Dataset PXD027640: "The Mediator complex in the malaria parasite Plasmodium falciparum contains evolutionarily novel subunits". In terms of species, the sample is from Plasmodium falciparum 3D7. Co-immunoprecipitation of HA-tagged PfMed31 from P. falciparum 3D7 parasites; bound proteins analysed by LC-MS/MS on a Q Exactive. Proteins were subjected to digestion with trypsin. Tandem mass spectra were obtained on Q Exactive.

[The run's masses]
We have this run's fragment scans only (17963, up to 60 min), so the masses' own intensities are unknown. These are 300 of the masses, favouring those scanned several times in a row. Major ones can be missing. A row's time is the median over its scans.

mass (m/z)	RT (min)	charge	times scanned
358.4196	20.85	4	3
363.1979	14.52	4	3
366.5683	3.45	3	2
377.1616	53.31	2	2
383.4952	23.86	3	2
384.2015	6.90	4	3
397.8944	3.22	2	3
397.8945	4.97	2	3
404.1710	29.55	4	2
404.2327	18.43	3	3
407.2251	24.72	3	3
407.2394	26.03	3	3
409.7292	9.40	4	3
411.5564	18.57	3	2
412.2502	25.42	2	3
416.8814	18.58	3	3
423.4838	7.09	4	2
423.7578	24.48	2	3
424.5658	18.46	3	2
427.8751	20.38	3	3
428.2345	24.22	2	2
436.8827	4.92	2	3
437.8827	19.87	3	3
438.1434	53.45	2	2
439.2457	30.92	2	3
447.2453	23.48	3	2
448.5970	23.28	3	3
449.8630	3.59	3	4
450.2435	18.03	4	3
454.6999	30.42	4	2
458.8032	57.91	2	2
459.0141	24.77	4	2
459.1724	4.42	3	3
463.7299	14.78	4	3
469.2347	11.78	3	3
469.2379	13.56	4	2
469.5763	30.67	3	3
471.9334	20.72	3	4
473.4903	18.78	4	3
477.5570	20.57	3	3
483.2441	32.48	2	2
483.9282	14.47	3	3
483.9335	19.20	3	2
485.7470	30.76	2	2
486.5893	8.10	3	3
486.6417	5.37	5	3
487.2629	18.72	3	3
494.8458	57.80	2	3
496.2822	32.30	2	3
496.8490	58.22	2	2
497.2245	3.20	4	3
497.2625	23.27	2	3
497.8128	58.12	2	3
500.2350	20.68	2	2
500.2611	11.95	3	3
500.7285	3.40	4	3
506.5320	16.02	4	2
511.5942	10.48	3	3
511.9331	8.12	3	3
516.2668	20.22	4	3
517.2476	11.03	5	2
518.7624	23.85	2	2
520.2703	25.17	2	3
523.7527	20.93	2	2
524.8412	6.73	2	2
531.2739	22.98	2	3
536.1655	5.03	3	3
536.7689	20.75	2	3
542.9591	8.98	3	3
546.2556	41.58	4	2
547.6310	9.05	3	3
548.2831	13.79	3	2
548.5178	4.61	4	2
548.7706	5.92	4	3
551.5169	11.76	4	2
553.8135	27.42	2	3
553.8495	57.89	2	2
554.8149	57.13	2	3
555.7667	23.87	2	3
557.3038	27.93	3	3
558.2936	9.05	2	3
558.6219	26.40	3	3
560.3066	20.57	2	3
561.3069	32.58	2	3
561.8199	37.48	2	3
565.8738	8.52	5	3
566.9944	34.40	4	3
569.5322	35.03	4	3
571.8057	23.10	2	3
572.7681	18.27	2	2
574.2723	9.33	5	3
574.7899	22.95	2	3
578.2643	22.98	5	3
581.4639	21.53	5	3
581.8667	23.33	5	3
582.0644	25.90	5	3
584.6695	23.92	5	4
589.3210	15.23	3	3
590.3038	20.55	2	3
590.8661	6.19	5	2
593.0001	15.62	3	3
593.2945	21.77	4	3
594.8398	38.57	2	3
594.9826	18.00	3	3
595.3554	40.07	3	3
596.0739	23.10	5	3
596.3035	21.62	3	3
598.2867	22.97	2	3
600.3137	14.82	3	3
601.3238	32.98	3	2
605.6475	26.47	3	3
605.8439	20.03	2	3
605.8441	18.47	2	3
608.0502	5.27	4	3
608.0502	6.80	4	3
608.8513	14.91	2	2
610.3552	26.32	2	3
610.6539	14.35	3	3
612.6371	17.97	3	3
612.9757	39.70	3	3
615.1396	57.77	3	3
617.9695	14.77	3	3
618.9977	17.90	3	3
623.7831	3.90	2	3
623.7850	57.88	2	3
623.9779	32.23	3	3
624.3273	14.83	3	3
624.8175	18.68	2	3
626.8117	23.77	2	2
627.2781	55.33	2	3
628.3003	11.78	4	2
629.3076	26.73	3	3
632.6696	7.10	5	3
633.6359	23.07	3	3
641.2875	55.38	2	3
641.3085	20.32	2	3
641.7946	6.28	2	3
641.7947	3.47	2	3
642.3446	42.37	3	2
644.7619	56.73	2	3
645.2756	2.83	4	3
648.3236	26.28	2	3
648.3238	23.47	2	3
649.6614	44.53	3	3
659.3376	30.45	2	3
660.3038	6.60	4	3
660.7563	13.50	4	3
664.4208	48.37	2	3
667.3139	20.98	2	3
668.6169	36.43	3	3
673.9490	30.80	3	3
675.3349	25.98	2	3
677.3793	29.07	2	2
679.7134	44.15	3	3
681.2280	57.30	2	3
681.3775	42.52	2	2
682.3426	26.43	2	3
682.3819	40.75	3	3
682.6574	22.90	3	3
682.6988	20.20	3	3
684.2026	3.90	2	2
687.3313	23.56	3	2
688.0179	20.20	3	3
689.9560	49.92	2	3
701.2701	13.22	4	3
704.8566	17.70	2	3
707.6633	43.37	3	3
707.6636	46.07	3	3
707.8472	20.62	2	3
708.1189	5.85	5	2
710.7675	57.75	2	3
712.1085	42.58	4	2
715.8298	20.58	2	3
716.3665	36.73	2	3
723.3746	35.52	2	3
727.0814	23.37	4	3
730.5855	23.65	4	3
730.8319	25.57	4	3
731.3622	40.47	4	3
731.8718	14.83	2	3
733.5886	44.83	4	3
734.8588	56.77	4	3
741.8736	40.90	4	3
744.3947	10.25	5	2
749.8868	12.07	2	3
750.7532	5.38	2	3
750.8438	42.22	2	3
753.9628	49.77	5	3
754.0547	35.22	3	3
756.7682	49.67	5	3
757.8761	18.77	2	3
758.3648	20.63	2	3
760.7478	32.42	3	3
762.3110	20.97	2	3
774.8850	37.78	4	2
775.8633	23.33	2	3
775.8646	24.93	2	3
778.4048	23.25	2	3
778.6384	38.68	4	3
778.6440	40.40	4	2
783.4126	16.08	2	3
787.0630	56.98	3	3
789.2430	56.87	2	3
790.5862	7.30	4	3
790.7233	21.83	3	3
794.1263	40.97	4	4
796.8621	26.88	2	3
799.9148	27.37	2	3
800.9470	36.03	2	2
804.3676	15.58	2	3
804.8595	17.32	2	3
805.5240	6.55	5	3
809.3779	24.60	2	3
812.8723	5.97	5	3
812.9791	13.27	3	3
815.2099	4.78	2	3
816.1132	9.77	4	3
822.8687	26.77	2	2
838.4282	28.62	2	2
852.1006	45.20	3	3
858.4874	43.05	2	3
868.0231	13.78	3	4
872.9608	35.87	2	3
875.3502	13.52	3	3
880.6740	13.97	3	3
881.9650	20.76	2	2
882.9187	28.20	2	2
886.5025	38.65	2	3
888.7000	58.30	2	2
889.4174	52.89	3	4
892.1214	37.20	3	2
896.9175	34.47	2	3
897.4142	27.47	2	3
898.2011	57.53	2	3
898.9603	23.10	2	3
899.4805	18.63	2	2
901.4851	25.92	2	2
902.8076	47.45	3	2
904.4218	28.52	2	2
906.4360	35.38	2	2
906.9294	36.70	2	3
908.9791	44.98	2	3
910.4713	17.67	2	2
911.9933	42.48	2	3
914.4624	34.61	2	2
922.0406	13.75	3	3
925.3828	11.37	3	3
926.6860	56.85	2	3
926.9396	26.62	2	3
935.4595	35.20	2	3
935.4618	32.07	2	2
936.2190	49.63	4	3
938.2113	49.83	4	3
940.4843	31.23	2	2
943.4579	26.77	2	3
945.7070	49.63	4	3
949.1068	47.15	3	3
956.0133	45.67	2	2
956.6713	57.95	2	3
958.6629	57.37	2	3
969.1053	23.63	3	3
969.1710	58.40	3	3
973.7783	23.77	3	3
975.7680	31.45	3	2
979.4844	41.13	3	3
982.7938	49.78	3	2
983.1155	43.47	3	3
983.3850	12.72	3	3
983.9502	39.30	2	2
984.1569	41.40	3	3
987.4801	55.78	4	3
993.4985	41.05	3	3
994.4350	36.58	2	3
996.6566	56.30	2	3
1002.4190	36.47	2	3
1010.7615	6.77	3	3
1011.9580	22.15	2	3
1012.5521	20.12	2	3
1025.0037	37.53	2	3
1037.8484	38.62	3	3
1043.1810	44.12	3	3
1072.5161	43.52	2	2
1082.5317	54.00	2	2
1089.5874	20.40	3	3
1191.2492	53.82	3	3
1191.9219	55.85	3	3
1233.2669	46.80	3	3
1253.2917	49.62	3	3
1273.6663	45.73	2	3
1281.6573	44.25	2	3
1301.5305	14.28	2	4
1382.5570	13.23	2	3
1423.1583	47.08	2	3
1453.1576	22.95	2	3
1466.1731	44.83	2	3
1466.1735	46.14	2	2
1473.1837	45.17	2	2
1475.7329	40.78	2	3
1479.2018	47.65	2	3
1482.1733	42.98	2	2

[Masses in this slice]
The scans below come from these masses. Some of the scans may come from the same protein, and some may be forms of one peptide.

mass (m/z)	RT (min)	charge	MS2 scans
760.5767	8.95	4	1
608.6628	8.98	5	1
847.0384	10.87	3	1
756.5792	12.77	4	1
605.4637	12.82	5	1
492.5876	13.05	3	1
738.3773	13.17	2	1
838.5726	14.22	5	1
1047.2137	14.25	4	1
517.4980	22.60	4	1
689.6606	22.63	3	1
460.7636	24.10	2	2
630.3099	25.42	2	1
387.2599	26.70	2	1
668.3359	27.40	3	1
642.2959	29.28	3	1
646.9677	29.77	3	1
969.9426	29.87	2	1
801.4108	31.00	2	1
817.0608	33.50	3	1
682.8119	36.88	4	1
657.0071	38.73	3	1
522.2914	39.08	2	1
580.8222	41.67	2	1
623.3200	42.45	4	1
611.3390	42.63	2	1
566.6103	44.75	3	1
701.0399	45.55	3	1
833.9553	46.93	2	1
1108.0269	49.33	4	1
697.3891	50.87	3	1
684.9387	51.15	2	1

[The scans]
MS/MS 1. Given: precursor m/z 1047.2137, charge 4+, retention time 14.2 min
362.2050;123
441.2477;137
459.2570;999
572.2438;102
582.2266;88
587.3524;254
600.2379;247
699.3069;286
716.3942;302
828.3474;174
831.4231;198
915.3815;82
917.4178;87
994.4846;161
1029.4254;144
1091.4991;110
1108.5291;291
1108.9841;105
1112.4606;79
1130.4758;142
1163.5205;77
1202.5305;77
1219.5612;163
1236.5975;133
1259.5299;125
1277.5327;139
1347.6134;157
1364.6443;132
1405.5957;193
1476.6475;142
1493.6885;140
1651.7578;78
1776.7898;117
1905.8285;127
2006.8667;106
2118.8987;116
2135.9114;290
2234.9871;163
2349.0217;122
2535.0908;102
Ion assignments:
362.2050  y3
459.2570  y4
716.3942  y6
831.4231  y7
994.4846  y8
1108.5291  y9
1236.5975  y10
1364.6443  y11
1493.6885  y12
1651.7578  y14
600.2379  b6
699.3069  b7
828.3474  b8
915.3815  b9
1029.4254  b10
1130.4758  b11
1277.5327  b12
1405.5957  b13
1776.7898  b16
1905.8285  b17
2006.8667  b18
2135.9114  b19
2234.9871  b20
2349.0217  b21
2535.0908  b23
441.2477  y4-18
1091.4991  y9-17
1219.5612  y10-17
1347.6134  y11-17
582.2266  b6-18
1112.4606  b11-18
1259.5299  b12-18
2118.8987  b19-17
1108.9841  b20-18(2+)
572.2438  a6
Proposed peptide: SSSNSHVESNTFQNKEETEVNADSAEQQNYDKEPSQK - high
Protein: Uncharacterized protein (PF3D7_1353100, Q8IDG9)

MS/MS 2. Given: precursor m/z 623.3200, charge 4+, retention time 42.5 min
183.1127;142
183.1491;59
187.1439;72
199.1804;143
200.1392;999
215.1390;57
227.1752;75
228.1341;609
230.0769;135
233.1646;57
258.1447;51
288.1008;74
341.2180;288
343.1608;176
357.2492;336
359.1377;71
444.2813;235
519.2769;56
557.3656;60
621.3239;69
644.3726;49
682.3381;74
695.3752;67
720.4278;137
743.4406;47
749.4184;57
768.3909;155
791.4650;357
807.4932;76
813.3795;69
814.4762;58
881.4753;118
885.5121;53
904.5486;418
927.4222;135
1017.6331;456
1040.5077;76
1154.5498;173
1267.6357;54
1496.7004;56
Ion assignments:
519.2769  y4
682.3381  y5
813.3795  y6
927.4222  y7
1040.5077  y8
1154.5498  y9
1267.6357  y10
1496.7004  y12
621.3239  b5
768.3909  b6
881.4753  b7
258.1447  y2-18
Proposed peptide: SKELYFLINDINLNMYDKEK - high
Protein: Uncharacterized protein (PF3D7_0707200, C0H4L9)
Probable co-eluting peptide: NIIIAYLSPIK (2+), giving b2 228.1341, b3 341.2180, y3 357.2492, y4 444.2813, y5 557.3656, y6 720.4278, y7 791.4650, y8 904.5486, y9 1017.6331

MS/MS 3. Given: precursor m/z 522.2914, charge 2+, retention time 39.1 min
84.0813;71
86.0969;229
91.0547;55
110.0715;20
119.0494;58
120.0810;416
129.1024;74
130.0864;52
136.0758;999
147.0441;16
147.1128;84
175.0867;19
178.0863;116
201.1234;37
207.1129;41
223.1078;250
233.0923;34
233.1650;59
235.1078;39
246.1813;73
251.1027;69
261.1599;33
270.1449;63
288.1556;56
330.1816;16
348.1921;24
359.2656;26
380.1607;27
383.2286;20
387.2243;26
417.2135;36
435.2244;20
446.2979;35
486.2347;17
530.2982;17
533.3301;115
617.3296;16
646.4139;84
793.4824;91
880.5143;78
Ion assignments:
147.1128  y1
246.1813  y2
359.2656  y3
446.2979  y4
533.3301  y5
646.4139  y6
793.4824  y7
880.5143  y8
251.1027  b2
129.1024  y1-18
130.0864  y1-17
233.0923  b2-18
380.1607  b3-18
223.1078  a2
201.1234  int. LS
207.1129  int. SF-28
233.1650  int. FL-28
235.1078  int. SF
261.1599  int. FL
270.1449  int. LSS-18
288.1556  int. LSS
330.1816  int. SFL-18
348.1921  int. SFL
387.2243  int. SSLV
435.2244  int. SFLS
84.0813  Imm-K-17
86.0969  Imm-L/I
120.0810  Imm-F
136.0758  Imm-Y
Proposed peptide: YSFLSSLVK - high
Protein: Uncharacterized protein (PF3D7_0707200, C0H4L9)

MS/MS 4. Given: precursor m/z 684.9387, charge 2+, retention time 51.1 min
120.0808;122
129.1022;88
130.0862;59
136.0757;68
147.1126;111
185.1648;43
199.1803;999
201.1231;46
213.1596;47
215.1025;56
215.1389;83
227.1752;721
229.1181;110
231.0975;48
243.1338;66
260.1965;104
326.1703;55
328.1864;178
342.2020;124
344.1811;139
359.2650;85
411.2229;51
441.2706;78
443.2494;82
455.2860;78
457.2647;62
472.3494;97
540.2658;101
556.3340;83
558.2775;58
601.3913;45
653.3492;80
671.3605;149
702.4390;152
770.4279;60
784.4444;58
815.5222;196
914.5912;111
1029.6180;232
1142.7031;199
Ion assignments:
147.1126  y1
260.1965  y2
359.2650  y3
472.3494  y4
601.3913  y5
702.4390  y6
815.5222  y7
914.5912  y8
1029.6180  y9
1142.7031  y10
227.1752  b2
455.2860  b4
129.1022  y1-18
130.0862  y1-17
199.1803  a2
185.1648  int. VL-28
201.1231  int. ID-28
213.1596  int. VL
215.1025  int. DV
215.1389  int. LT
229.1181  int. ID
231.0975  int. TE
243.1338  int. EL
326.1703  int. LTE-18
328.1864  int. IDV
342.2020  int. LID
344.1811  int. LTE
441.2706  int. LIDV
443.2494  int. VLTE
457.2647  int. LTEL
Proposed peptide: ILIDVLTELVLK - high
Protein: tryptophan--tRNA ligase (PF3D7_1336900, Q8IDW3)

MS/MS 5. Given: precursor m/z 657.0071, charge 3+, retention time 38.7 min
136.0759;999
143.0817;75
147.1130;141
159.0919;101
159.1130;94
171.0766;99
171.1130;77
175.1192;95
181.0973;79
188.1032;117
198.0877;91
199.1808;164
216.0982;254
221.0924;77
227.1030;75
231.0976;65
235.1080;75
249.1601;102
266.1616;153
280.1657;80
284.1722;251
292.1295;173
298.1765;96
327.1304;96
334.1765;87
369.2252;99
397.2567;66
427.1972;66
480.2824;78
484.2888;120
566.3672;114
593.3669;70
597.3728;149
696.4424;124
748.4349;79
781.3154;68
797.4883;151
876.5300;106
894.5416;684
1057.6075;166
Ion assignments:
147.1130  y1
284.1722  y2
397.2567  y3
484.2888  y4
597.3728  y5
696.4424  y6
797.4883  y7
894.5416  y8
1057.6075  y9
216.0982  b2
266.1616  y2-18
876.5300  y8-18
198.0877  b2-18
327.1304  b3-18
781.3154  b7-18
188.1032  a2
221.0924  int. GY
231.0976  int. TE
235.1080  int. YA
280.1657  int. PTV-18
292.1295  int. YAG
298.1765  int. PTV
334.1765  int. GYL
136.0759  Imm-Y
Proposed peptide: NTEYAGYLYPTVLSIHK - high
Protein: tryptophan--tRNA ligase (PF3D7_1336900, Q8IDW3)

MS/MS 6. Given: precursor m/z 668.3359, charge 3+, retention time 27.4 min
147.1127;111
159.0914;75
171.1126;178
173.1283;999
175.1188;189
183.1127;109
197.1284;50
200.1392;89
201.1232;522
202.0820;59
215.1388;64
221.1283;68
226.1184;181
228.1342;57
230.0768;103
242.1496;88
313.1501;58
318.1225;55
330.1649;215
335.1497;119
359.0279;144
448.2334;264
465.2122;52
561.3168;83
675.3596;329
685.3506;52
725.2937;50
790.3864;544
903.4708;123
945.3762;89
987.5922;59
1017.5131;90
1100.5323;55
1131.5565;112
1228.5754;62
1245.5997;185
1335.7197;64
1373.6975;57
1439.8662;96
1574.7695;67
Ion assignments:
175.1188  y1
335.1497  y2
448.2334  y3
561.3168  y4
675.3596  y5
790.3864  y6
903.4708  y7
1017.5131  y8
1131.5565  y9
1245.5997  y10
1373.6975  y11
1574.7695  y13
201.1232  b2
330.1649  b3
1100.5323  b10
318.1225  y2-17
1228.5754  y10-17
183.1127  b2-18
173.1283  a2
200.1392  int. NI-28
202.0820  int. SN
228.1342  int. NI
230.0768  int. DN
Proposed peptide: SLEVSNKNNNIDNILC[+57.0215]R - high
Protein: Uncharacterized protein (PF3D7_0707200, C0H4L9)

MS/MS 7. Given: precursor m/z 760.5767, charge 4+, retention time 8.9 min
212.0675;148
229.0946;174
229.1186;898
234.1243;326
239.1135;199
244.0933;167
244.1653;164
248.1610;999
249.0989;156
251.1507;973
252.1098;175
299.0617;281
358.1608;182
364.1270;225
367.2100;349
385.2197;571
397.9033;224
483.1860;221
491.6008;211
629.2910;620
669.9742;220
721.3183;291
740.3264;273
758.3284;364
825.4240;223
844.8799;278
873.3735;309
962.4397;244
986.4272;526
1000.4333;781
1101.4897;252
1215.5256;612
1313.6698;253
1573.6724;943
Ion assignments:
248.1610  y2
385.2197  y3
629.2910  y5
758.3284  y6
986.4272  y8
229.1186  b2
358.1608  b3
1000.4333  b8
1101.4897  b9
1215.5256  b10
1573.6724  b13
367.2100  y3-18
740.3264  b6-17
721.3183  b12-17(2+)
229.0946  int. NN
239.1135  int. HT
244.0933  int. EN
483.1860  int. DEHT
Proposed peptide: DIEENRNETNKDDIYGM[+15.9949]NNEDEHTK - fairly high
Protein: Uncharacterized protein (PF3D7_0707200, C0H4L9)

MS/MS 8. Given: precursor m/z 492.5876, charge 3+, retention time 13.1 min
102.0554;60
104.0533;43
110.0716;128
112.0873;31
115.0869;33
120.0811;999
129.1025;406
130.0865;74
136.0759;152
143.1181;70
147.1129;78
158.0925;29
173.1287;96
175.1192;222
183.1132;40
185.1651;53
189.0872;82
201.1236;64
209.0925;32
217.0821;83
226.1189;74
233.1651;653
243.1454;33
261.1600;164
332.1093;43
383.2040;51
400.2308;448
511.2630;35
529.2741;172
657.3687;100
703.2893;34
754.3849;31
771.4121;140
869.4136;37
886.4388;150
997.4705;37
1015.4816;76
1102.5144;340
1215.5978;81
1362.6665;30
Ion assignments:
175.1192  y1
400.2308  y3
529.2741  y4
657.3687  y5
771.4121  y6
886.4388  y7
1015.4816  y8
1102.5144  y9
1215.5978  y10
1362.6665  y11
261.1600  b2
158.0925  y1-17
383.2040  y3-17
511.2630  y4-18
754.3849  y6-17
869.4136  y7-17
997.4705  y8-18
233.1651  a2
173.1287  int. IS-28
183.1132  int. IS-18
189.0872  int. SE-28
201.1236  int. IS
217.0821  int. SE
226.1189  int. PQ
243.1454  int. NK
332.1093  int. SED
102.0554  Imm-E
112.0873  Imm-R-17
120.0811  Imm-F
Proposed peptide: LFISEDNKEPQR - high
Protein: Uncharacterized protein (PF3D7_0707200, C0H4L9)

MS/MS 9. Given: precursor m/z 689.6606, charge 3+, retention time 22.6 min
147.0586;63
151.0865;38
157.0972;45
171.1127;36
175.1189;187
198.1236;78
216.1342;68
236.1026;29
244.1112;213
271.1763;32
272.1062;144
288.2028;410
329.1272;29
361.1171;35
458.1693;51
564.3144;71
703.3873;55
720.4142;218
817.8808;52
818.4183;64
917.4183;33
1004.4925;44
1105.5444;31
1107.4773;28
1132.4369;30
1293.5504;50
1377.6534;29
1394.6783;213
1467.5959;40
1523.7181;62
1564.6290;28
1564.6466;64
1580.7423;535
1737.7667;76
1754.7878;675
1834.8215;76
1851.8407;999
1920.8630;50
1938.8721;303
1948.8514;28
Ion assignments:
175.1189  y1
288.2028  y2
564.3144  y4
720.4142  y5
1394.6783  y11
1523.7181  y12
1580.7423  y13
1754.7878  y14
1851.8407  y15
1938.8721  y16
216.1342  b2
157.0972  b3(2+)
271.1763  y2-17
703.3873  y5-17
818.4183  y6-17
1004.4925  y7-17
1105.5444  y8-17
1377.6534  y11-17
1737.7667  y14-17
1834.8215  y15-17
917.4183  y15-18(2+)
1920.8630  y16-18
198.1236  b2-18
244.1112  int. PC[+71.0371]-28
272.1062  int. PC[+71.0371]
329.1272  int. PC[+71.0371]G
361.1171  int. C[+71.0371]GE
458.1693  int. PC[+71.0371]GE
Proposed peptide: KSPC[+71.0371]GEGTNTWDRFELR - fairly high
Protein: Small ribosomal subunit protein uS10 (PF3D7_1003500, Q8IK02)

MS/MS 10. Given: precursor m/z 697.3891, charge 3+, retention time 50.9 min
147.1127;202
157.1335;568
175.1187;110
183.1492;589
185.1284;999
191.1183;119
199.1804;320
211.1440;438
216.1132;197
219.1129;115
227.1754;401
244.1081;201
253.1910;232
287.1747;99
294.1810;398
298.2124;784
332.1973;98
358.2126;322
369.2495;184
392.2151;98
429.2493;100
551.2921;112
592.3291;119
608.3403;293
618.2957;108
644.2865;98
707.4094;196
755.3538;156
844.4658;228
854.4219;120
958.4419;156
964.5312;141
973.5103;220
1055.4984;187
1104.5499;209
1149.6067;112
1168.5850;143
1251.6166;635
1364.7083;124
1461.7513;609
Ion assignments:
147.1127  y1
294.1810  y2
608.3403  y5
707.4094  y6
844.4658  y7
973.5103  y8
1104.5499  y9
1251.6166  y10
1364.7083  y11
1461.7513  y12
185.1284  b2
298.2124  b3
157.1335  a2
183.1492  int. PI-28
191.1183  int. AF-28
199.1804  int. IL-28
211.1440  int. PI
219.1129  int. AF
227.1754  int. IL
332.1973  int. LAF
358.2126  int. FPI
369.2495  int. AILA
429.2493  int. LAFP
618.2957  int. PIFME
755.3538  int. PIFMEH
Proposed peptide: LAILAFPIFMEHVSNIFK - high
Protein: Uncharacterized protein (PF3D7_1353100, Q8IDG9)

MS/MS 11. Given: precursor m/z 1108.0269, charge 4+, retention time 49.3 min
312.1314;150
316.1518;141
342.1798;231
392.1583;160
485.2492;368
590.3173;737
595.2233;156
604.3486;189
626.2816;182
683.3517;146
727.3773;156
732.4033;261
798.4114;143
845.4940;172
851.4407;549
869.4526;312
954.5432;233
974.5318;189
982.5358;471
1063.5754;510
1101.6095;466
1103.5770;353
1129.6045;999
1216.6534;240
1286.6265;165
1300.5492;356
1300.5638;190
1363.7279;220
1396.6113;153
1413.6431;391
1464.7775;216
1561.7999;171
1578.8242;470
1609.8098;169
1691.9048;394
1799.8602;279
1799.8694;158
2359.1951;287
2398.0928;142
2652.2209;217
Ion assignments:
604.3486  y5
732.4033  y6
845.4940  y7
974.5318  y8
1103.5770  y9
1216.6534  y10
1363.7279  y11
1464.7775  y12
1578.8242  y13
1691.9048  y14
2359.1951  y19
316.1518  b3
1300.5492  b11
1413.6431  b12
1561.7999  y13-17
1396.6113  b12-17
342.1798  int. NNI
392.1583  int. YNN
Proposed peptide: VDTYNIHNDNNIYNNTYYYNNIINTFLEEIQNTNKK at M+2 - medium; or VDTYNIHNDNNIYNN[+0.9840]TYYYNNIINTFLEEIQNTNKK at M+1 - very low; or VDTYNIHNDNNIYN[+0.9840]NTYYYNNIINTFLEEIQNTNKK at M+1 - very low
A deamidated peptide is hard to tell from a heavier isotope of the unmodified one.
Protein: Uncharacterized protein (PF3D7_0707200, C0H4L9)

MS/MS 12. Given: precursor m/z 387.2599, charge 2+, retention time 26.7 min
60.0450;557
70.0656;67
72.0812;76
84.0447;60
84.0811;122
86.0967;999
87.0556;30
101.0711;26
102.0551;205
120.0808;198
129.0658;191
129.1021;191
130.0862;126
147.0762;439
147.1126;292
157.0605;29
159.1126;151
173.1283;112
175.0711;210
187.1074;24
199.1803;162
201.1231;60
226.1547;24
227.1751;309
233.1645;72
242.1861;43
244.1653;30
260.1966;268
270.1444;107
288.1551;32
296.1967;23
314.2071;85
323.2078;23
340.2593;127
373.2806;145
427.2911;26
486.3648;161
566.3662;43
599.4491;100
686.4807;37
Ion assignments:
147.1126  y1
260.1966  y2
373.2806  y3
486.3648  y4
599.4491  y5
686.4807  y6
175.0711  b2
288.1551  b3
129.1021  y1-18
130.0862  y1-17
242.1861  y2-18
157.0605  b2-18
270.1444  b3-18
60.0450  a1
147.0762  a2
173.1283  int. SL-28
199.1803  int. LL-28
201.1231  int. SL
227.1751  int. LL
296.1967  int. SLL-18
314.2071  int. SLL
340.2593  int. LLL
427.2911  int. SLLL
84.0811  Imm-K-17
86.0967  Imm-L/I
Proposed peptide: SSLLLLK - high
Protein: Uncharacterized protein (PF3D7_0707200, C0H4L9)

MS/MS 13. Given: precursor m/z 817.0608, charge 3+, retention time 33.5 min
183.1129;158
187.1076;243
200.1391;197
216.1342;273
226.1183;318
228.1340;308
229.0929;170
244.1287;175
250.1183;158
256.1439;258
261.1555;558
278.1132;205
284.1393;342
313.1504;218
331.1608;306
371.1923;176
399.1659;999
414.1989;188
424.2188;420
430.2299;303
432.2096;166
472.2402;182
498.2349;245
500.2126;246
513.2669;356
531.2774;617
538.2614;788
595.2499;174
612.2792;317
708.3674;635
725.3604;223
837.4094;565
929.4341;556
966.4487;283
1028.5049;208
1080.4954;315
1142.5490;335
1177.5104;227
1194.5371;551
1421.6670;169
Ion assignments:
261.1555  y2
424.2188  y3
538.2614  y4
708.3674  y6
837.4094  y7
966.4487  y8
1080.4954  y9
1194.5371  y10
1421.6670  y12
216.1342  b2
331.1608  b3
430.2299  b4
531.2774  b5
929.4341  b8
1028.5049  b9
1142.5490  b10
244.1287  y2-17
1177.5104  y10-17
313.1504  b3-18
513.2669  b5-18
200.1391  int. NI-28
228.1340  int. NI
229.0929  int. NN
250.1183  int. NY-28
256.1439  int. PW-28
278.1132  int. NY
284.1393  int. PW
399.1659  int. PWD
414.1989  int. EGIN
498.2349  int. PWDV
500.2126  int. TPWD
612.2792  int. PWDVN
725.3604  int. PWDVNI
Proposed peptide: SKDVTPWDVNINNEEGINYNK - high
Protein: tryptophan--tRNA ligase (PF3D7_1336900, Q8IDW3)

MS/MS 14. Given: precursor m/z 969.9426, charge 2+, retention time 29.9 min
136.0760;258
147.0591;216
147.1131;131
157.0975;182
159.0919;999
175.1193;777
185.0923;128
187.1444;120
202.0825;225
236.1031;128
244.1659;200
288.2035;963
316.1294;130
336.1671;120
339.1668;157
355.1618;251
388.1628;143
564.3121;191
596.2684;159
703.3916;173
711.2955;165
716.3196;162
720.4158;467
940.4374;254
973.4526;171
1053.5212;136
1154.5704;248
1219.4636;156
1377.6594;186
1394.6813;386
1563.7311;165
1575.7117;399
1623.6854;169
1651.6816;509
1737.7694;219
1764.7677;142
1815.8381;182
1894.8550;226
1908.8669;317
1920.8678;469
Ion assignments:
175.1193  y1
288.2035  y2
564.3121  y4
720.4158  y5
1394.6813  y11
185.0923  b2
1219.4636  b11
1651.6816  b14
1764.7677  b15
703.3916  y5-17
1377.6594  y11-17
1563.7311  y13-17
1737.7694  y14-17
157.0975  a2
1623.6854  a14
159.0919  Imm-W
Proposed peptide: SPC[+71.0371]GEGTNTWDRFELR - low
Protein: Small ribosomal subunit protein uS10 (PF3D7_1003500, Q8IK02), if the peptide is right

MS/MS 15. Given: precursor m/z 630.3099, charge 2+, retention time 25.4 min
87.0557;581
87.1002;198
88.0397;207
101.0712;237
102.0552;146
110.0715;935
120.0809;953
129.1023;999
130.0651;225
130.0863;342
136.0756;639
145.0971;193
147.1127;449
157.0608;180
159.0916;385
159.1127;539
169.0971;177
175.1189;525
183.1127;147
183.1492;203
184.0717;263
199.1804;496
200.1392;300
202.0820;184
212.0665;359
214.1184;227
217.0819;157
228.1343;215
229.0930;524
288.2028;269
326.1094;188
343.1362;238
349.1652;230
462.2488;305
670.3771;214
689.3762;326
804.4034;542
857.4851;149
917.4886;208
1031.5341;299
Ion assignments:
175.1189  y1
349.1652  y2
462.2488  y3
689.3762  y5
804.4034  y6
917.4886  y7
1031.5341  y8
229.0930  b2
343.1362  b3
212.0665  b2-17
326.1094  b3-17
87.0557  a1
88.0397  Imm-D
Proposed peptide: NNNIDNILC[+71.0371]R - fairly high
Protein: Uncharacterized protein (PF3D7_0707200, C0H4L9)

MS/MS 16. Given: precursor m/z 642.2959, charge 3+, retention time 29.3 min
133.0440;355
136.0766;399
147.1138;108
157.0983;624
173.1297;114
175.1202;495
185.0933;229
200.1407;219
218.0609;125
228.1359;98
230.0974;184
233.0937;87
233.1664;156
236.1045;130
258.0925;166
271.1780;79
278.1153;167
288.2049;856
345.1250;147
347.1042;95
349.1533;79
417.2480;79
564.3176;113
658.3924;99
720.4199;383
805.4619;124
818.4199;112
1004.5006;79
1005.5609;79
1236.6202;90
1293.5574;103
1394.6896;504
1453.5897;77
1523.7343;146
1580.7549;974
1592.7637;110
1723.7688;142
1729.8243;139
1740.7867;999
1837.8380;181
Compared with scan 9, the neutral mass is about 142.09 Da lighter. Recurring here: that scan's y1, y2, y4, y5, y11, y12 and y13.
Ion assignments:
175.1202  y1
288.2049  y2
417.2480  y3
564.3176  y4
720.4199  y5
1236.6202  y9
1394.6896  y11
1523.7343  y12
1580.7549  y13
1740.7867  y14
1837.8380  y15
185.0933  b2
345.1250  b3
271.1780  y2-17
818.4199  y6-17
1004.5006  y7-17
1723.7688  y14-17
157.0983  a2
218.0609  int. C[+57.0215]G
230.0974  int. PC[+57.0215]-28
258.0925  int. PC[+57.0215]
347.1042  int. C[+57.0215]GE
133.0440  Imm-C(cam)
Proposed peptide: SPC[+57.0215]GEGTNTWDRFELR - fairly high
Protein: Small ribosomal subunit protein uS10 (PF3D7_1003500, Q8IK02)

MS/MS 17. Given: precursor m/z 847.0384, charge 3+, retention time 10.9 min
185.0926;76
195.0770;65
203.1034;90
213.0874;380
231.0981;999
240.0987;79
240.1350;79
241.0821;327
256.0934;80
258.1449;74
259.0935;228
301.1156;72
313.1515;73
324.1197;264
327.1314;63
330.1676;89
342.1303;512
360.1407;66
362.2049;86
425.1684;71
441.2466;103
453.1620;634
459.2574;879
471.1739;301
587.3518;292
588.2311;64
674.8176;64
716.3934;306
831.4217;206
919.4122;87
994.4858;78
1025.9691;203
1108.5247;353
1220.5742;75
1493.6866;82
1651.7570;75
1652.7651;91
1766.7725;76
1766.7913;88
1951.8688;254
Relative to scan 1, this peptide measures about 1646.73 Da lighter. Shared peaks include that scan's y3, y4, y6, y7, y8, y9, y12 and y14. Shifted by that mass: that scan's b17 to 259.0935 (b2 here), b18 to 360.1407 (b3 here).
Ion assignments:
362.2049  y3
459.2574  y4
716.3934  y6
831.4217  y7
994.4858  y8
1108.5247  y9
1493.6866  y12
1651.7570  y14
1766.7913  y15
919.4122  y16(2+)
1951.8688  y17
1025.9691  y18(2+)
259.0935  b2
360.1407  b3
258.1449  y2-17
441.2466  y4-18
241.0821  b2-18
342.1303  b3-18
471.1739  b4-18
231.0981  a2
185.0926  int. PS
301.1156  int. NAD
313.1515  int. PSQ
330.1676  int. TEV
1652.7651  y14 13C
Proposed peptide: EETEVNADSAEQQNYDKEPSQK - high
Protein: Uncharacterized protein (PF3D7_1353100, Q8IDG9)

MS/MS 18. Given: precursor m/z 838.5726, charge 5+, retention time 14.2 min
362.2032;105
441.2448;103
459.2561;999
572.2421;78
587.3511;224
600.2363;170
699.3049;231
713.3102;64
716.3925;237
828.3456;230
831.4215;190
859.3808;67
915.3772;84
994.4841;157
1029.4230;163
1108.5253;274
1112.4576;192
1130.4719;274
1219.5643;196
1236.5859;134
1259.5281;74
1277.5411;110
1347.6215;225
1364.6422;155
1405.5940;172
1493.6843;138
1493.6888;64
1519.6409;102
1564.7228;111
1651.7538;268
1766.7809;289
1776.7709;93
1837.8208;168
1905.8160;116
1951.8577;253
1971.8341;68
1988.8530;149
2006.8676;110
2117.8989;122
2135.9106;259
Ion assignments:
362.2032  y3
459.2561  y4
716.3925  y6
831.4215  y7
994.4841  y8
1108.5253  y9
1236.5859  y10
1364.6422  y11
1493.6888  y12
1564.7228  y13
1651.7538  y14
1766.7809  y15
1837.8208  y16
1951.8577  y17
600.2363  b6
699.3049  b7
828.3456  b8
915.3772  b9
1029.4230  b10
1130.4719  b11
1277.5411  b12
1405.5940  b13
1519.6409  b14
1776.7709  b16
1905.8160  b17
2006.8676  b18
2135.9106  b19
441.2448  y4-18
1219.5643  y10-17
1347.6215  y11-17
1112.4576  b11-18
1259.5281  b12-18
1988.8530  b18-18
2117.8989  b19-18
572.2421  a6
Proposed peptide: SSSNSHVESNTFQNKEETEVNADSAEQQNYDKEPSQK at M+3 - fairly high; or SSSNSHVESNTFQNKEETEVN[+0.9840]ADSAEQQNYDKEPSQK at M+2 - very low
A deamidated peptide is hard to tell from a heavier isotope of the unmodified one.
Protein: Uncharacterized protein (PF3D7_1353100, Q8IDG9)

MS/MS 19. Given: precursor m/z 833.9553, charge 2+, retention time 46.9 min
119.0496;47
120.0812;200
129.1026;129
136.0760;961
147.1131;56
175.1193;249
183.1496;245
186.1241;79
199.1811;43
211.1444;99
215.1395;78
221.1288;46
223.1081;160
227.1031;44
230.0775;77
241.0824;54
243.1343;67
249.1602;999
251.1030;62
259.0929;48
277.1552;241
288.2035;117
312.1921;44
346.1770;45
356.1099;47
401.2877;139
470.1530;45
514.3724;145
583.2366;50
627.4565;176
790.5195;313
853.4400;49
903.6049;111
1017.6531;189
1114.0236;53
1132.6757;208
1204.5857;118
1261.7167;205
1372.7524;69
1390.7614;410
Ion assignments:
175.1193  y1
288.2035  y2
401.2877  y3
514.3724  y4
627.4565  y5
790.5195  y6
903.6049  y7
1017.6531  y8
1132.6757  y9
1261.7167  y10
1390.7614  y11
277.1552  b2
1372.7524  y11-18
249.1602  a2
215.1395  int. IE-28
230.0775  int. DN
241.0824  int. EE-18
243.1343  int. IE
259.0929  int. EE
136.0760  Imm-Y
Proposed peptide: YIEEDNLYLLIIR - high
Protein: Uncharacterized protein (PF3D7_0707200, C0H4L9)

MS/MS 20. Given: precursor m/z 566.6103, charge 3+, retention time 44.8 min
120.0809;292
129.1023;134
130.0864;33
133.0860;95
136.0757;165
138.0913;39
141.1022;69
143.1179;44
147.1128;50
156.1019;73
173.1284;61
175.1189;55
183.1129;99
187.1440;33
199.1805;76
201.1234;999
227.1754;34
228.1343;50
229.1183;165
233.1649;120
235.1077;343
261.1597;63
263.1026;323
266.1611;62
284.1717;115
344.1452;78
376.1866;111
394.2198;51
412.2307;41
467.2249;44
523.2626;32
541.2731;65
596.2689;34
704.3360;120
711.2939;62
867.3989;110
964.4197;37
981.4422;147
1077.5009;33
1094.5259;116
Ion assignments:
147.1128  y1
284.1717  y2
412.2307  y3
541.2731  y4
704.3360  y5
867.3989  y6
981.4422  y7
1094.5259  y8
229.1183  b2
344.1452  b3
129.1023  y1-18
130.0864  y1-17
266.1611  y2-18
394.2198  y3-18
523.2626  y4-18
964.4197  y7-17
1077.5009  y8-17
201.1234  a2
199.1805  int. LL-28
227.1754  int. LL
228.1343  int. LN
233.1649  int. FL-28
235.1077  int. DF-28
261.1597  int. FL
263.1026  int. DF
376.1866  int. LDF
120.0809  Imm-F
136.0757  Imm-Y
Proposed peptide: DLDFLLNYYEQHK - high
Protein: tryptophan--tRNA ligase (PF3D7_1336900, Q8IDW3)

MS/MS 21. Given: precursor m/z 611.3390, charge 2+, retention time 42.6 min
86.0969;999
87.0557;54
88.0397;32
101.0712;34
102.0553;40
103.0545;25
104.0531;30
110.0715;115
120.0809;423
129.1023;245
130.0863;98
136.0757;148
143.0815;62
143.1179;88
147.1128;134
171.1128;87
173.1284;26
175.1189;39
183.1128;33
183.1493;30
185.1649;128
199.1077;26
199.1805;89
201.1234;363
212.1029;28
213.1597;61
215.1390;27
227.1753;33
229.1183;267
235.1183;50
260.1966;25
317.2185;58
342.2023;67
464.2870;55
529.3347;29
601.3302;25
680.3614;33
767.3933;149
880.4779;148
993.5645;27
Ion assignments:
147.1128  y1
260.1966  y2
317.2185  y3
464.2870  y4
680.3614  y6
767.3933  y7
880.4779  y8
993.5645  y9
229.1183  b2
342.2023  b3
129.1023  y1-18
130.0863  y1-17
88.0397  a1
201.1234  a2
143.1179  int. GL-28
171.1128  int. GL
199.1805  int. LI-28
227.1753  int. LI
86.0969  Imm-L/I
102.0553  Imm-E
120.0809  Imm-F
Proposed peptide: DLIISSEFGLK - high
Protein: Uncharacterized protein (PF3D7_0707200, C0H4L9)

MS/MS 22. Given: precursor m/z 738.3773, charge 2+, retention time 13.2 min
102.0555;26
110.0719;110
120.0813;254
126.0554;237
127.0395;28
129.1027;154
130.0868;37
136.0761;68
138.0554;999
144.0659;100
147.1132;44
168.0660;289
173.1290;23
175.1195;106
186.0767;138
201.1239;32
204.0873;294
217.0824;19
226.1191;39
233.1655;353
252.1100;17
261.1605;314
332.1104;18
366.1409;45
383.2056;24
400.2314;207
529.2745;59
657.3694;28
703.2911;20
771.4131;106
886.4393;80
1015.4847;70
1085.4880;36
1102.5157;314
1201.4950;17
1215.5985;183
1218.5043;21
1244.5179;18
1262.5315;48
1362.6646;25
The same neutral mass as scan 8, at another charge and at about the same time. Shared peaks include that scan's y4, y5, y6, y7, y8, y9, y10 and y11.
Ion assignments:
175.1195  y1
400.2314  y3
529.2745  y4
657.3694  y5
771.4131  y6
886.4393  y7
1015.4847  y8
1102.5157  y9
1215.5985  y10
1362.6646  y11
261.1605  b2
383.2056  y3-17
1085.4880  y9-17
233.1655  a2
173.1290  int. IS-28
201.1239  int. IS
217.0824  int. SE
226.1191  int. PQ
332.1104  int. SED
102.0555  Imm-E
120.0813  Imm-F
Proposed peptide: LFISEDNKEPQR - high
Protein: Uncharacterized protein (PF3D7_0707200, C0H4L9)

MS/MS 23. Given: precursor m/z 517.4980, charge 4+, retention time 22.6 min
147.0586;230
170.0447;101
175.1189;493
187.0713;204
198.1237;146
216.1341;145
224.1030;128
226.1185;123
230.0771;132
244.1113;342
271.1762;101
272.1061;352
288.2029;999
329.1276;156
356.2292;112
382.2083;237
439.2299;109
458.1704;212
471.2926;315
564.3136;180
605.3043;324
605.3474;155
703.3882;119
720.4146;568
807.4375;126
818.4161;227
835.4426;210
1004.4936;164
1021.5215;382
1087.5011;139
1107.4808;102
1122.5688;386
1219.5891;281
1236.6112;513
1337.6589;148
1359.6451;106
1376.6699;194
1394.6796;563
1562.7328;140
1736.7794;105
The same neutral mass as scan 9, at another charge and at about the same time. Recurring here: scan 9's b2, y1, y2, y4, y5 and y11.
Ion assignments:
175.1189  y1
288.2029  y2
564.3136  y4
720.4146  y5
835.4426  y6
1021.5215  y7
1122.5688  y8
1236.6112  y9
1337.6589  y10
1394.6796  y11
216.1341  b2
271.1762  y2-17
703.3882  y5-17
818.4161  y6-17
1004.4936  y7-17
1219.5891  y9-17
1376.6699  y11-18
1562.7328  y13-18
1736.7794  y14-18
198.1237  b2-18
187.0713  int. GE
244.1113  int. PC[+71.0371]-28
272.1061  int. PC[+71.0371]
329.1276  int. PC[+71.0371]G
458.1704  int. PC[+71.0371]GE
Proposed peptide: KSPC[+71.0371]GEGTNTWDRFELR - medium
Protein: Small ribosomal subunit protein uS10 (PF3D7_1003500, Q8IK02), if the peptide is right

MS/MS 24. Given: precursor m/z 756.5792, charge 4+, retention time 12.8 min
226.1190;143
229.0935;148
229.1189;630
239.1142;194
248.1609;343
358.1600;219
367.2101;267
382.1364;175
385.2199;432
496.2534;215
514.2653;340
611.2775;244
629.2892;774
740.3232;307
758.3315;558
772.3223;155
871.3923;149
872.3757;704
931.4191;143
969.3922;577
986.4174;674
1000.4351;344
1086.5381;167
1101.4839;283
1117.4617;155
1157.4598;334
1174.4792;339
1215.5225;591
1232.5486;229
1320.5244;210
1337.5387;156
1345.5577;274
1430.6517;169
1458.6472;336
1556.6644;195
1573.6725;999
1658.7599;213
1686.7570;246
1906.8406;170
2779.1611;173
Relative to scan 7, this peptide measures about 15.99 Da lighter. The peaks in common include scan 7's b9, b10, b13, y2, y3, y5, y6 and y8.
Ion assignments:
248.1609  y2
385.2199  y3
514.2653  y4
629.2892  y5
758.3315  y6
872.3757  y7
986.4174  y8
1117.4617  y9
1174.4792  y10
1337.5387  y11
229.1189  b2
358.1600  b3
871.3923  b7
1000.4351  b8
1101.4839  b9
1215.5225  b10
1458.6472  b12
1573.6725  b13
1686.7570  b14
1906.8406  b16
367.2101  y3-18
496.2534  y4-18
611.2775  y5-18
969.3922  y8-17
1157.4598  y10-17
1320.5244  y11-17
740.3232  b6-17
1430.6517  a12
1658.7599  a14
229.0935  int. NN
239.1142  int. HT
382.1364  int. DEH
Proposed peptide: DIEENRNETNKDDIYGMNNEDEHTK - high
Protein: Uncharacterized protein (PF3D7_0707200, C0H4L9)

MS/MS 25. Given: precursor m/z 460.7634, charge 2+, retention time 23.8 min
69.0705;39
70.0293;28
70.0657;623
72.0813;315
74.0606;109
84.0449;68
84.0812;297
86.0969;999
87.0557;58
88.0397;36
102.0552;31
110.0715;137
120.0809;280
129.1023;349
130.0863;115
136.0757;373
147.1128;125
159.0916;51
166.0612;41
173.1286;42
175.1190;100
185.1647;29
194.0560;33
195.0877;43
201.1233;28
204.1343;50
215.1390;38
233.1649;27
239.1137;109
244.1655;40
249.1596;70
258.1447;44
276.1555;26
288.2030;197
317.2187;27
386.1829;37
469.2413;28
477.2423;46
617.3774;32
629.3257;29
Ion assignments: no ion series assigned
Proposed peptide: none found

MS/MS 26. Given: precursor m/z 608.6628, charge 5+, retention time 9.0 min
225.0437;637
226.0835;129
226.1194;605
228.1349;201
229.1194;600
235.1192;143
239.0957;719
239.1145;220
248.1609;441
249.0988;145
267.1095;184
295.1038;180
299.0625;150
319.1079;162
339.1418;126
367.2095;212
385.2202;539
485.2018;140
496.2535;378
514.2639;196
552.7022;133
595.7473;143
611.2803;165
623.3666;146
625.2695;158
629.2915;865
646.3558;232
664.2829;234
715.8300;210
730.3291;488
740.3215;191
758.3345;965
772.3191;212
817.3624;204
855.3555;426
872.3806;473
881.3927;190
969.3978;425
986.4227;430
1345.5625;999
The same neutral mass as scan 7, in a different charge state and at about the same time. Shared peaks include scan 7's b2, y2, y3, y5, y6 and y8.
Ion assignments:
248.1609  y2
385.2202  y3
514.2639  y4
629.2915  y5
758.3345  y6
872.3806  y7
986.4227  y8
595.7473  y10(2+)
229.1194  b2
367.2095  y3-18
496.2535  y4-18
611.2803  y5-18
855.3555  y7-17
969.3978  y8-17
485.2018  y8-17(2+)
740.3215  b6-17
239.1145  int. HT
249.0988  int. EH-18
267.1095  int. EH
319.1079  int. GM[+15.9949]N
Proposed peptide: DIEENRNETNKDDIYGM[+15.9949]NNEDEHTK - fairly high
Protein: Uncharacterized protein (PF3D7_0707200, C0H4L9)

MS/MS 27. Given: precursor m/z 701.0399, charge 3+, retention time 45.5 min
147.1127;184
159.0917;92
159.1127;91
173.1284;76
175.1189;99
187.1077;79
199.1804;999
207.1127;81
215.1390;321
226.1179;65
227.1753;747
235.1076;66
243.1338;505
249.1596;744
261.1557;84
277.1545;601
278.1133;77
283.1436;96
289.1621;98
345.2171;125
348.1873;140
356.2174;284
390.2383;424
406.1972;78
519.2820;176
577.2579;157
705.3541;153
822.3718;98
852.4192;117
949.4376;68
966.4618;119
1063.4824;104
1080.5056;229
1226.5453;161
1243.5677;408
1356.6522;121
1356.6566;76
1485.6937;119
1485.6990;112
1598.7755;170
Ion assignments:
147.1127  y1
261.1557  y2
348.1873  y3
577.2579  y5
705.3541  y6
852.4192  y7
966.4618  y8
1080.5056  y9
1243.5677  y10
1356.6522  y11
1485.6990  y12
1598.7755  y13
227.1753  b2
390.2383  b3
949.4376  y8-17
1063.4824  y9-17
1226.5453  y10-17
199.1804  a2
215.1390  int. IE-28
243.1338  int. IE
249.1596  int. LY-28
277.1545  int. LY
278.1133  int. YN
356.2174  int. IIE
406.1972  int. EIY
519.2820  int. YIIE
Proposed peptide: ILYIIEIYNNFKNDSNK - high
Protein: Uncharacterized protein (PF3D7_0707200, C0H4L9)

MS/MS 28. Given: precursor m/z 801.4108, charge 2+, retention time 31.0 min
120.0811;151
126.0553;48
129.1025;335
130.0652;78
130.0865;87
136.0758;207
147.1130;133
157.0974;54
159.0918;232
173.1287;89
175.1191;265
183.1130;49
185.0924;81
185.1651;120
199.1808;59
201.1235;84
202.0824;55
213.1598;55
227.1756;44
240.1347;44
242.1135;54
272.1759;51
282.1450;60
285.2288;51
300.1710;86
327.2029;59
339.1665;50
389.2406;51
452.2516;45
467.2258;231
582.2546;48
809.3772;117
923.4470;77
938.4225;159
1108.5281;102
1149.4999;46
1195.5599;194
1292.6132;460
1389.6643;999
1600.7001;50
Ion assignments:
175.1191  y1
467.2258  y3
582.2546  y4
809.3772  y6
938.4225  y7
1108.5281  y9
1195.5599  y10
1292.6132  y11
1389.6643  y12
213.1598  b2
185.1651  a2
157.0974  int. PS-28
185.0924  int. PS
242.1135  int. PSG
282.1450  int. PPS
339.1665  int. PPSG
452.2516  int. PPSGI
136.0758  Imm-Y
Proposed peptide: VLPPSGIENIDYER - high
Protein: tryptophan--tRNA ligase (PF3D7_1336900, Q8IDW3)

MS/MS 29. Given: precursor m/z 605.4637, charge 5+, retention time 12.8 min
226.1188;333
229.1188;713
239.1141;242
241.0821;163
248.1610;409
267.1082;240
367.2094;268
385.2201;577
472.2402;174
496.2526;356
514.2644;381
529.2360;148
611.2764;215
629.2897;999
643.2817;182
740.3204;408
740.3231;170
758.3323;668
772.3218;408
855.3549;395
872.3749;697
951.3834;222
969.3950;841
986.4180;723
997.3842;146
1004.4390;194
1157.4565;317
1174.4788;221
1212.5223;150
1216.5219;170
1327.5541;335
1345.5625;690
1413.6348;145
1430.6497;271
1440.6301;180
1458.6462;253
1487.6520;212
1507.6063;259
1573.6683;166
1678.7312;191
Same neutral mass as scan 24, in a different charge state and at about the same time. Recurring here: that scan's y2, y3, y4, y5, y6, y7, y8 and y10.
Ion assignments:
248.1610  y2
385.2201  y3
514.2644  y4
629.2897  y5
758.3323  y6
872.3749  y7
986.4180  y8
1174.4788  y10
229.1188  b2
1458.6462  b12
1573.6683  b13
367.2094  y3-18
496.2526  y4-18
611.2764  y5-18
855.3549  y7-17
969.3950  y8-17
1157.4565  y10-17
740.3204  b6-17
1440.6301  b12-18
1430.6497  a12
239.1141  int. HT
267.1082  int. EH
472.2402  int. KDDI
529.2360  int. EENR
Proposed peptide: DIEENRNETNKDDIYGMNNEDEHTK - fairly high
Protein: Uncharacterized protein (PF3D7_0707200, C0H4L9)

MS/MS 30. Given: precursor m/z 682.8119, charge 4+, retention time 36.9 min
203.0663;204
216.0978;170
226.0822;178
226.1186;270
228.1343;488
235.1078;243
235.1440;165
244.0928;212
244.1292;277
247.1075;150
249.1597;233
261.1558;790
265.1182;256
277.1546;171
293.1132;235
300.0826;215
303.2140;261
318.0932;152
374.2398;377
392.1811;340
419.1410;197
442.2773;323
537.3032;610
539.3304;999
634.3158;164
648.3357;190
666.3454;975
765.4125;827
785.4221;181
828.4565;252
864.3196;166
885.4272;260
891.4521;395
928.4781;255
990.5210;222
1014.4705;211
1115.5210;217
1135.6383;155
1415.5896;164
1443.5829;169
Ion assignments:
261.1558  y2
374.2398  y3
537.3032  y4
666.3454  y5
765.4125  y6
928.4781  y7
203.0663  b2
318.0932  b3
419.1410  b4
864.3196  b8
1443.5829  b13
244.1292  y2-17
648.3357  y5-18
634.3158  y10-17(2+)
300.0826  b3-18
1415.5896  a13
216.0978  int. NE-28
226.0822  int. NE-18
228.1343  int. IN
244.0928  int. NE
249.1597  int. YI-28
265.1182  int. EY-28
277.1546  int. YI
293.1132  int. EY
392.1811  int. EYV
Proposed peptide: DSDTSKDDKNSSYINEYVEYLNK at M+1 - fairly high
Protein: Uncharacterized protein (PF3D7_0707200, C0H4L9)

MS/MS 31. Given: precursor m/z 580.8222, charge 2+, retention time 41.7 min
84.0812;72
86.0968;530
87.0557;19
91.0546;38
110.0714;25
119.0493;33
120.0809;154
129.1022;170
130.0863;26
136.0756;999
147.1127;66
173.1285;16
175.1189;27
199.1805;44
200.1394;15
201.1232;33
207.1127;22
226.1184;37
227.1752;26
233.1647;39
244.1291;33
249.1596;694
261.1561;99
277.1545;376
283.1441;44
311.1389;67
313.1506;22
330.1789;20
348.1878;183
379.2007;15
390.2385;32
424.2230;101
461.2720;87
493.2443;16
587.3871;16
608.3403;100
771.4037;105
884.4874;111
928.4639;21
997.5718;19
Ion assignments:
147.1127  y1
261.1561  y2
348.1878  y3
461.2720  y4
608.3403  y5
771.4037  y6
884.4874  y7
997.5718  y8
277.1545  b2
390.2385  b3
129.1022  y1-18
130.0863  y1-17
244.1291  y2-17
330.1789  y3-18
249.1596  a2
173.1285  int. LS-28
199.1805  int. LL-28
201.1232  int. LS
227.1752  int. LL
283.1441  int. YF-28
311.1389  int. YF
424.2230  int. LYF
84.0812  Imm-K-17
86.0968  Imm-L/I
87.0557  Imm-N
120.0809  Imm-F
136.0756  Imm-Y
Proposed peptide: YLLYFLSNK - high
Protein: Uncharacterized protein (PF3D7_0707200, C0H4L9)

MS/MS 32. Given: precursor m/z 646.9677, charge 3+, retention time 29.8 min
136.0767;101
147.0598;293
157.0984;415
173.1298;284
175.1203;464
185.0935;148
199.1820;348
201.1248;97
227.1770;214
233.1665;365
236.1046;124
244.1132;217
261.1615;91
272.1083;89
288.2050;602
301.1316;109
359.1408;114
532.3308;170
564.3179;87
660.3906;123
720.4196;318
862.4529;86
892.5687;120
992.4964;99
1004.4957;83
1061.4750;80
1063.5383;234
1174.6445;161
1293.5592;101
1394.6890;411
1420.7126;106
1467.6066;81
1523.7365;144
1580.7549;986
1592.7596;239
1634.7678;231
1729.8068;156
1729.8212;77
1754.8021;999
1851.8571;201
Compared with scan 16, this peptide measures about 14.02 Da heavier. Shared peaks include that scan's b2, y1, y2, y4, y5, y11, y12 and y13. Moved by the same mass: scan 16's b3 to 359.1408, y14 to 1754.8021, y15 to 1851.8571.
Ion assignments:
175.1203  y1
288.2050  y2
564.3179  y4
720.4196  y5
1394.6890  y11
1523.7365  y12
1580.7549  y13
1754.8021  y14
1851.8571  y15
185.0935  b2
359.1408  b3
1004.4957  y7-17
157.0984  a2
244.1132  int. PC[+71.0371]-28
272.1083  int. PC[+71.0371]
Proposed peptide: SPC[+71.0371]GEGTNTWDRFELR - fairly high
Protein: Small ribosomal subunit protein uS10 (PF3D7_1003500, Q8IK02)

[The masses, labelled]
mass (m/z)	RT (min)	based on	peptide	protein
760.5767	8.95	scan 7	DIEENRNETNKDDIYGM[+15.9949]NNEDEHTK	Uncharacterized protein (C0H4L9)
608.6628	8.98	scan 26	DIEENRNETNKDDIYGM[+15.9949]NNEDEHTK	Uncharacterized protein (C0H4L9)
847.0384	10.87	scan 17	EETEVNADSAEQQNYDKEPSQK	Uncharacterized protein (Q8IDG9)
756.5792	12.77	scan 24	DIEENRNETNKDDIYGMNNEDEHTK	Uncharacterized protein (C0H4L9)
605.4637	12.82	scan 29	DIEENRNETNKDDIYGMNNEDEHTK	Uncharacterized protein (C0H4L9)
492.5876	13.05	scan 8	LFISEDNKEPQR	Uncharacterized protein (C0H4L9)
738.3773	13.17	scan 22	LFISEDNKEPQR	Uncharacterized protein (C0H4L9)
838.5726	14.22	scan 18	SSSNSHVESNTFQNKEETEVNADSAEQQNYDKEPSQK at M+3	Uncharacterized protein (Q8IDG9)
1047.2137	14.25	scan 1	SSSNSHVESNTFQNKEETEVNADSAEQQNYDKEPSQK	Uncharacterized protein (Q8IDG9)
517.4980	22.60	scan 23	KSPC[+71.0371]GEGTNTWDRFELR (uncertain)	Small ribosomal subunit protein uS10 (Q8IK02), if the peptide is right
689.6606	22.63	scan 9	KSPC[+71.0371]GEGTNTWDRFELR	Small ribosomal subunit protein uS10 (Q8IK02)
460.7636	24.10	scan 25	not assigned	-
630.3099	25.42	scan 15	NNNIDNILC[+71.0371]R	Uncharacterized protein (C0H4L9)
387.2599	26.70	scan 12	SSLLLLK	Uncharacterized protein (C0H4L9)
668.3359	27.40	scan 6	SLEVSNKNNNIDNILC[+57.0215]R	Uncharacterized protein (C0H4L9)
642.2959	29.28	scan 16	SPC[+57.0215]GEGTNTWDRFELR	Small ribosomal subunit protein uS10 (Q8IK02)
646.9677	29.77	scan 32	SPC[+71.0371]GEGTNTWDRFELR	Small ribosomal subunit protein uS10 (Q8IK02)
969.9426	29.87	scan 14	SPC[+71.0371]GEGTNTWDRFELR (only a guess)	Small ribosomal subunit protein uS10 (Q8IK02), if the peptide is right
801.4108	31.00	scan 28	VLPPSGIENIDYER	tryptophan--tRNA ligase (Q8IDW3)
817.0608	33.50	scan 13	SKDVTPWDVNINNEEGINYNK	tryptophan--tRNA ligase (Q8IDW3)
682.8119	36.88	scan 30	DSDTSKDDKNSSYINEYVEYLNK at M+1	Uncharacterized protein (C0H4L9)
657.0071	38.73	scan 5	NTEYAGYLYPTVLSIHK	tryptophan--tRNA ligase (Q8IDW3)
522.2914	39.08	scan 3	YSFLSSLVK	Uncharacterized protein (C0H4L9)
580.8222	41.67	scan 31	YLLYFLSNK	Uncharacterized protein (C0H4L9)
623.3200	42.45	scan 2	SKELYFLINDINLNMYDKEK	Uncharacterized protein (C0H4L9)
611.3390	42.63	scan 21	DLIISSEFGLK	Uncharacterized protein (C0H4L9)
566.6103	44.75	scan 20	DLDFLLNYYEQHK	tryptophan--tRNA ligase (Q8IDW3)
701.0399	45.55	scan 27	ILYIIEIYNNFKNDSNK	Uncharacterized protein (C0H4L9)
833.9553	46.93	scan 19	YIEEDNLYLLIIR	Uncharacterized protein (C0H4L9)
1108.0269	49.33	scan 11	VDTYNIHNDNNIYNNTYYYNNIINTFLEEIQNTNKK at M+2 (uncertain)	Uncharacterized protein (C0H4L9)
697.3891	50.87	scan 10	LAILAFPIFMEHVSNIFK	Uncharacterized protein (Q8IDG9)
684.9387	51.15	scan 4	ILIDVLTELVLK	tryptophan--tRNA ligase (Q8IDW3)

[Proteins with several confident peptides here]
- Scans 1, 10, 17 and 18: 3 peptides of Uncharacterized protein (PF3D7_1353100, Q8IDG9). These scans cover residues 121-157 and 190-207 of its 285 residues.
- Scans 2, 3, 6, 7, 8, 11, 12, 15, 19, 21, 22, 24, 26, 27, 29, 30 and 31: 13 peptides of Uncharacterized protein (PF3D7_0707200, C0H4L9). These scans cover residues 49-71, 84-108, 142-158, 402-413, 575-587, 670-689, 736-752, 776-811, 830-847, 1434-1442 and 1503-1511 of its 2129 residues.
- Scans 4, 5, 13, 20 and 28: 5 peptides of tryptophan--tRNA ligase (PF3D7_1336900, Q8IDW3). These scans cover residues 215-249, 289-301, 385-401 and 591-602 of its 632 residues.
- Scans 9, 16 and 32: 2 peptides of Small ribosomal subunit protein uS10 (PF3D7_1003500, Q8IK02). These scans cover residues 66-82 of its 118 residues. Scans 14 and 23 may belong here too.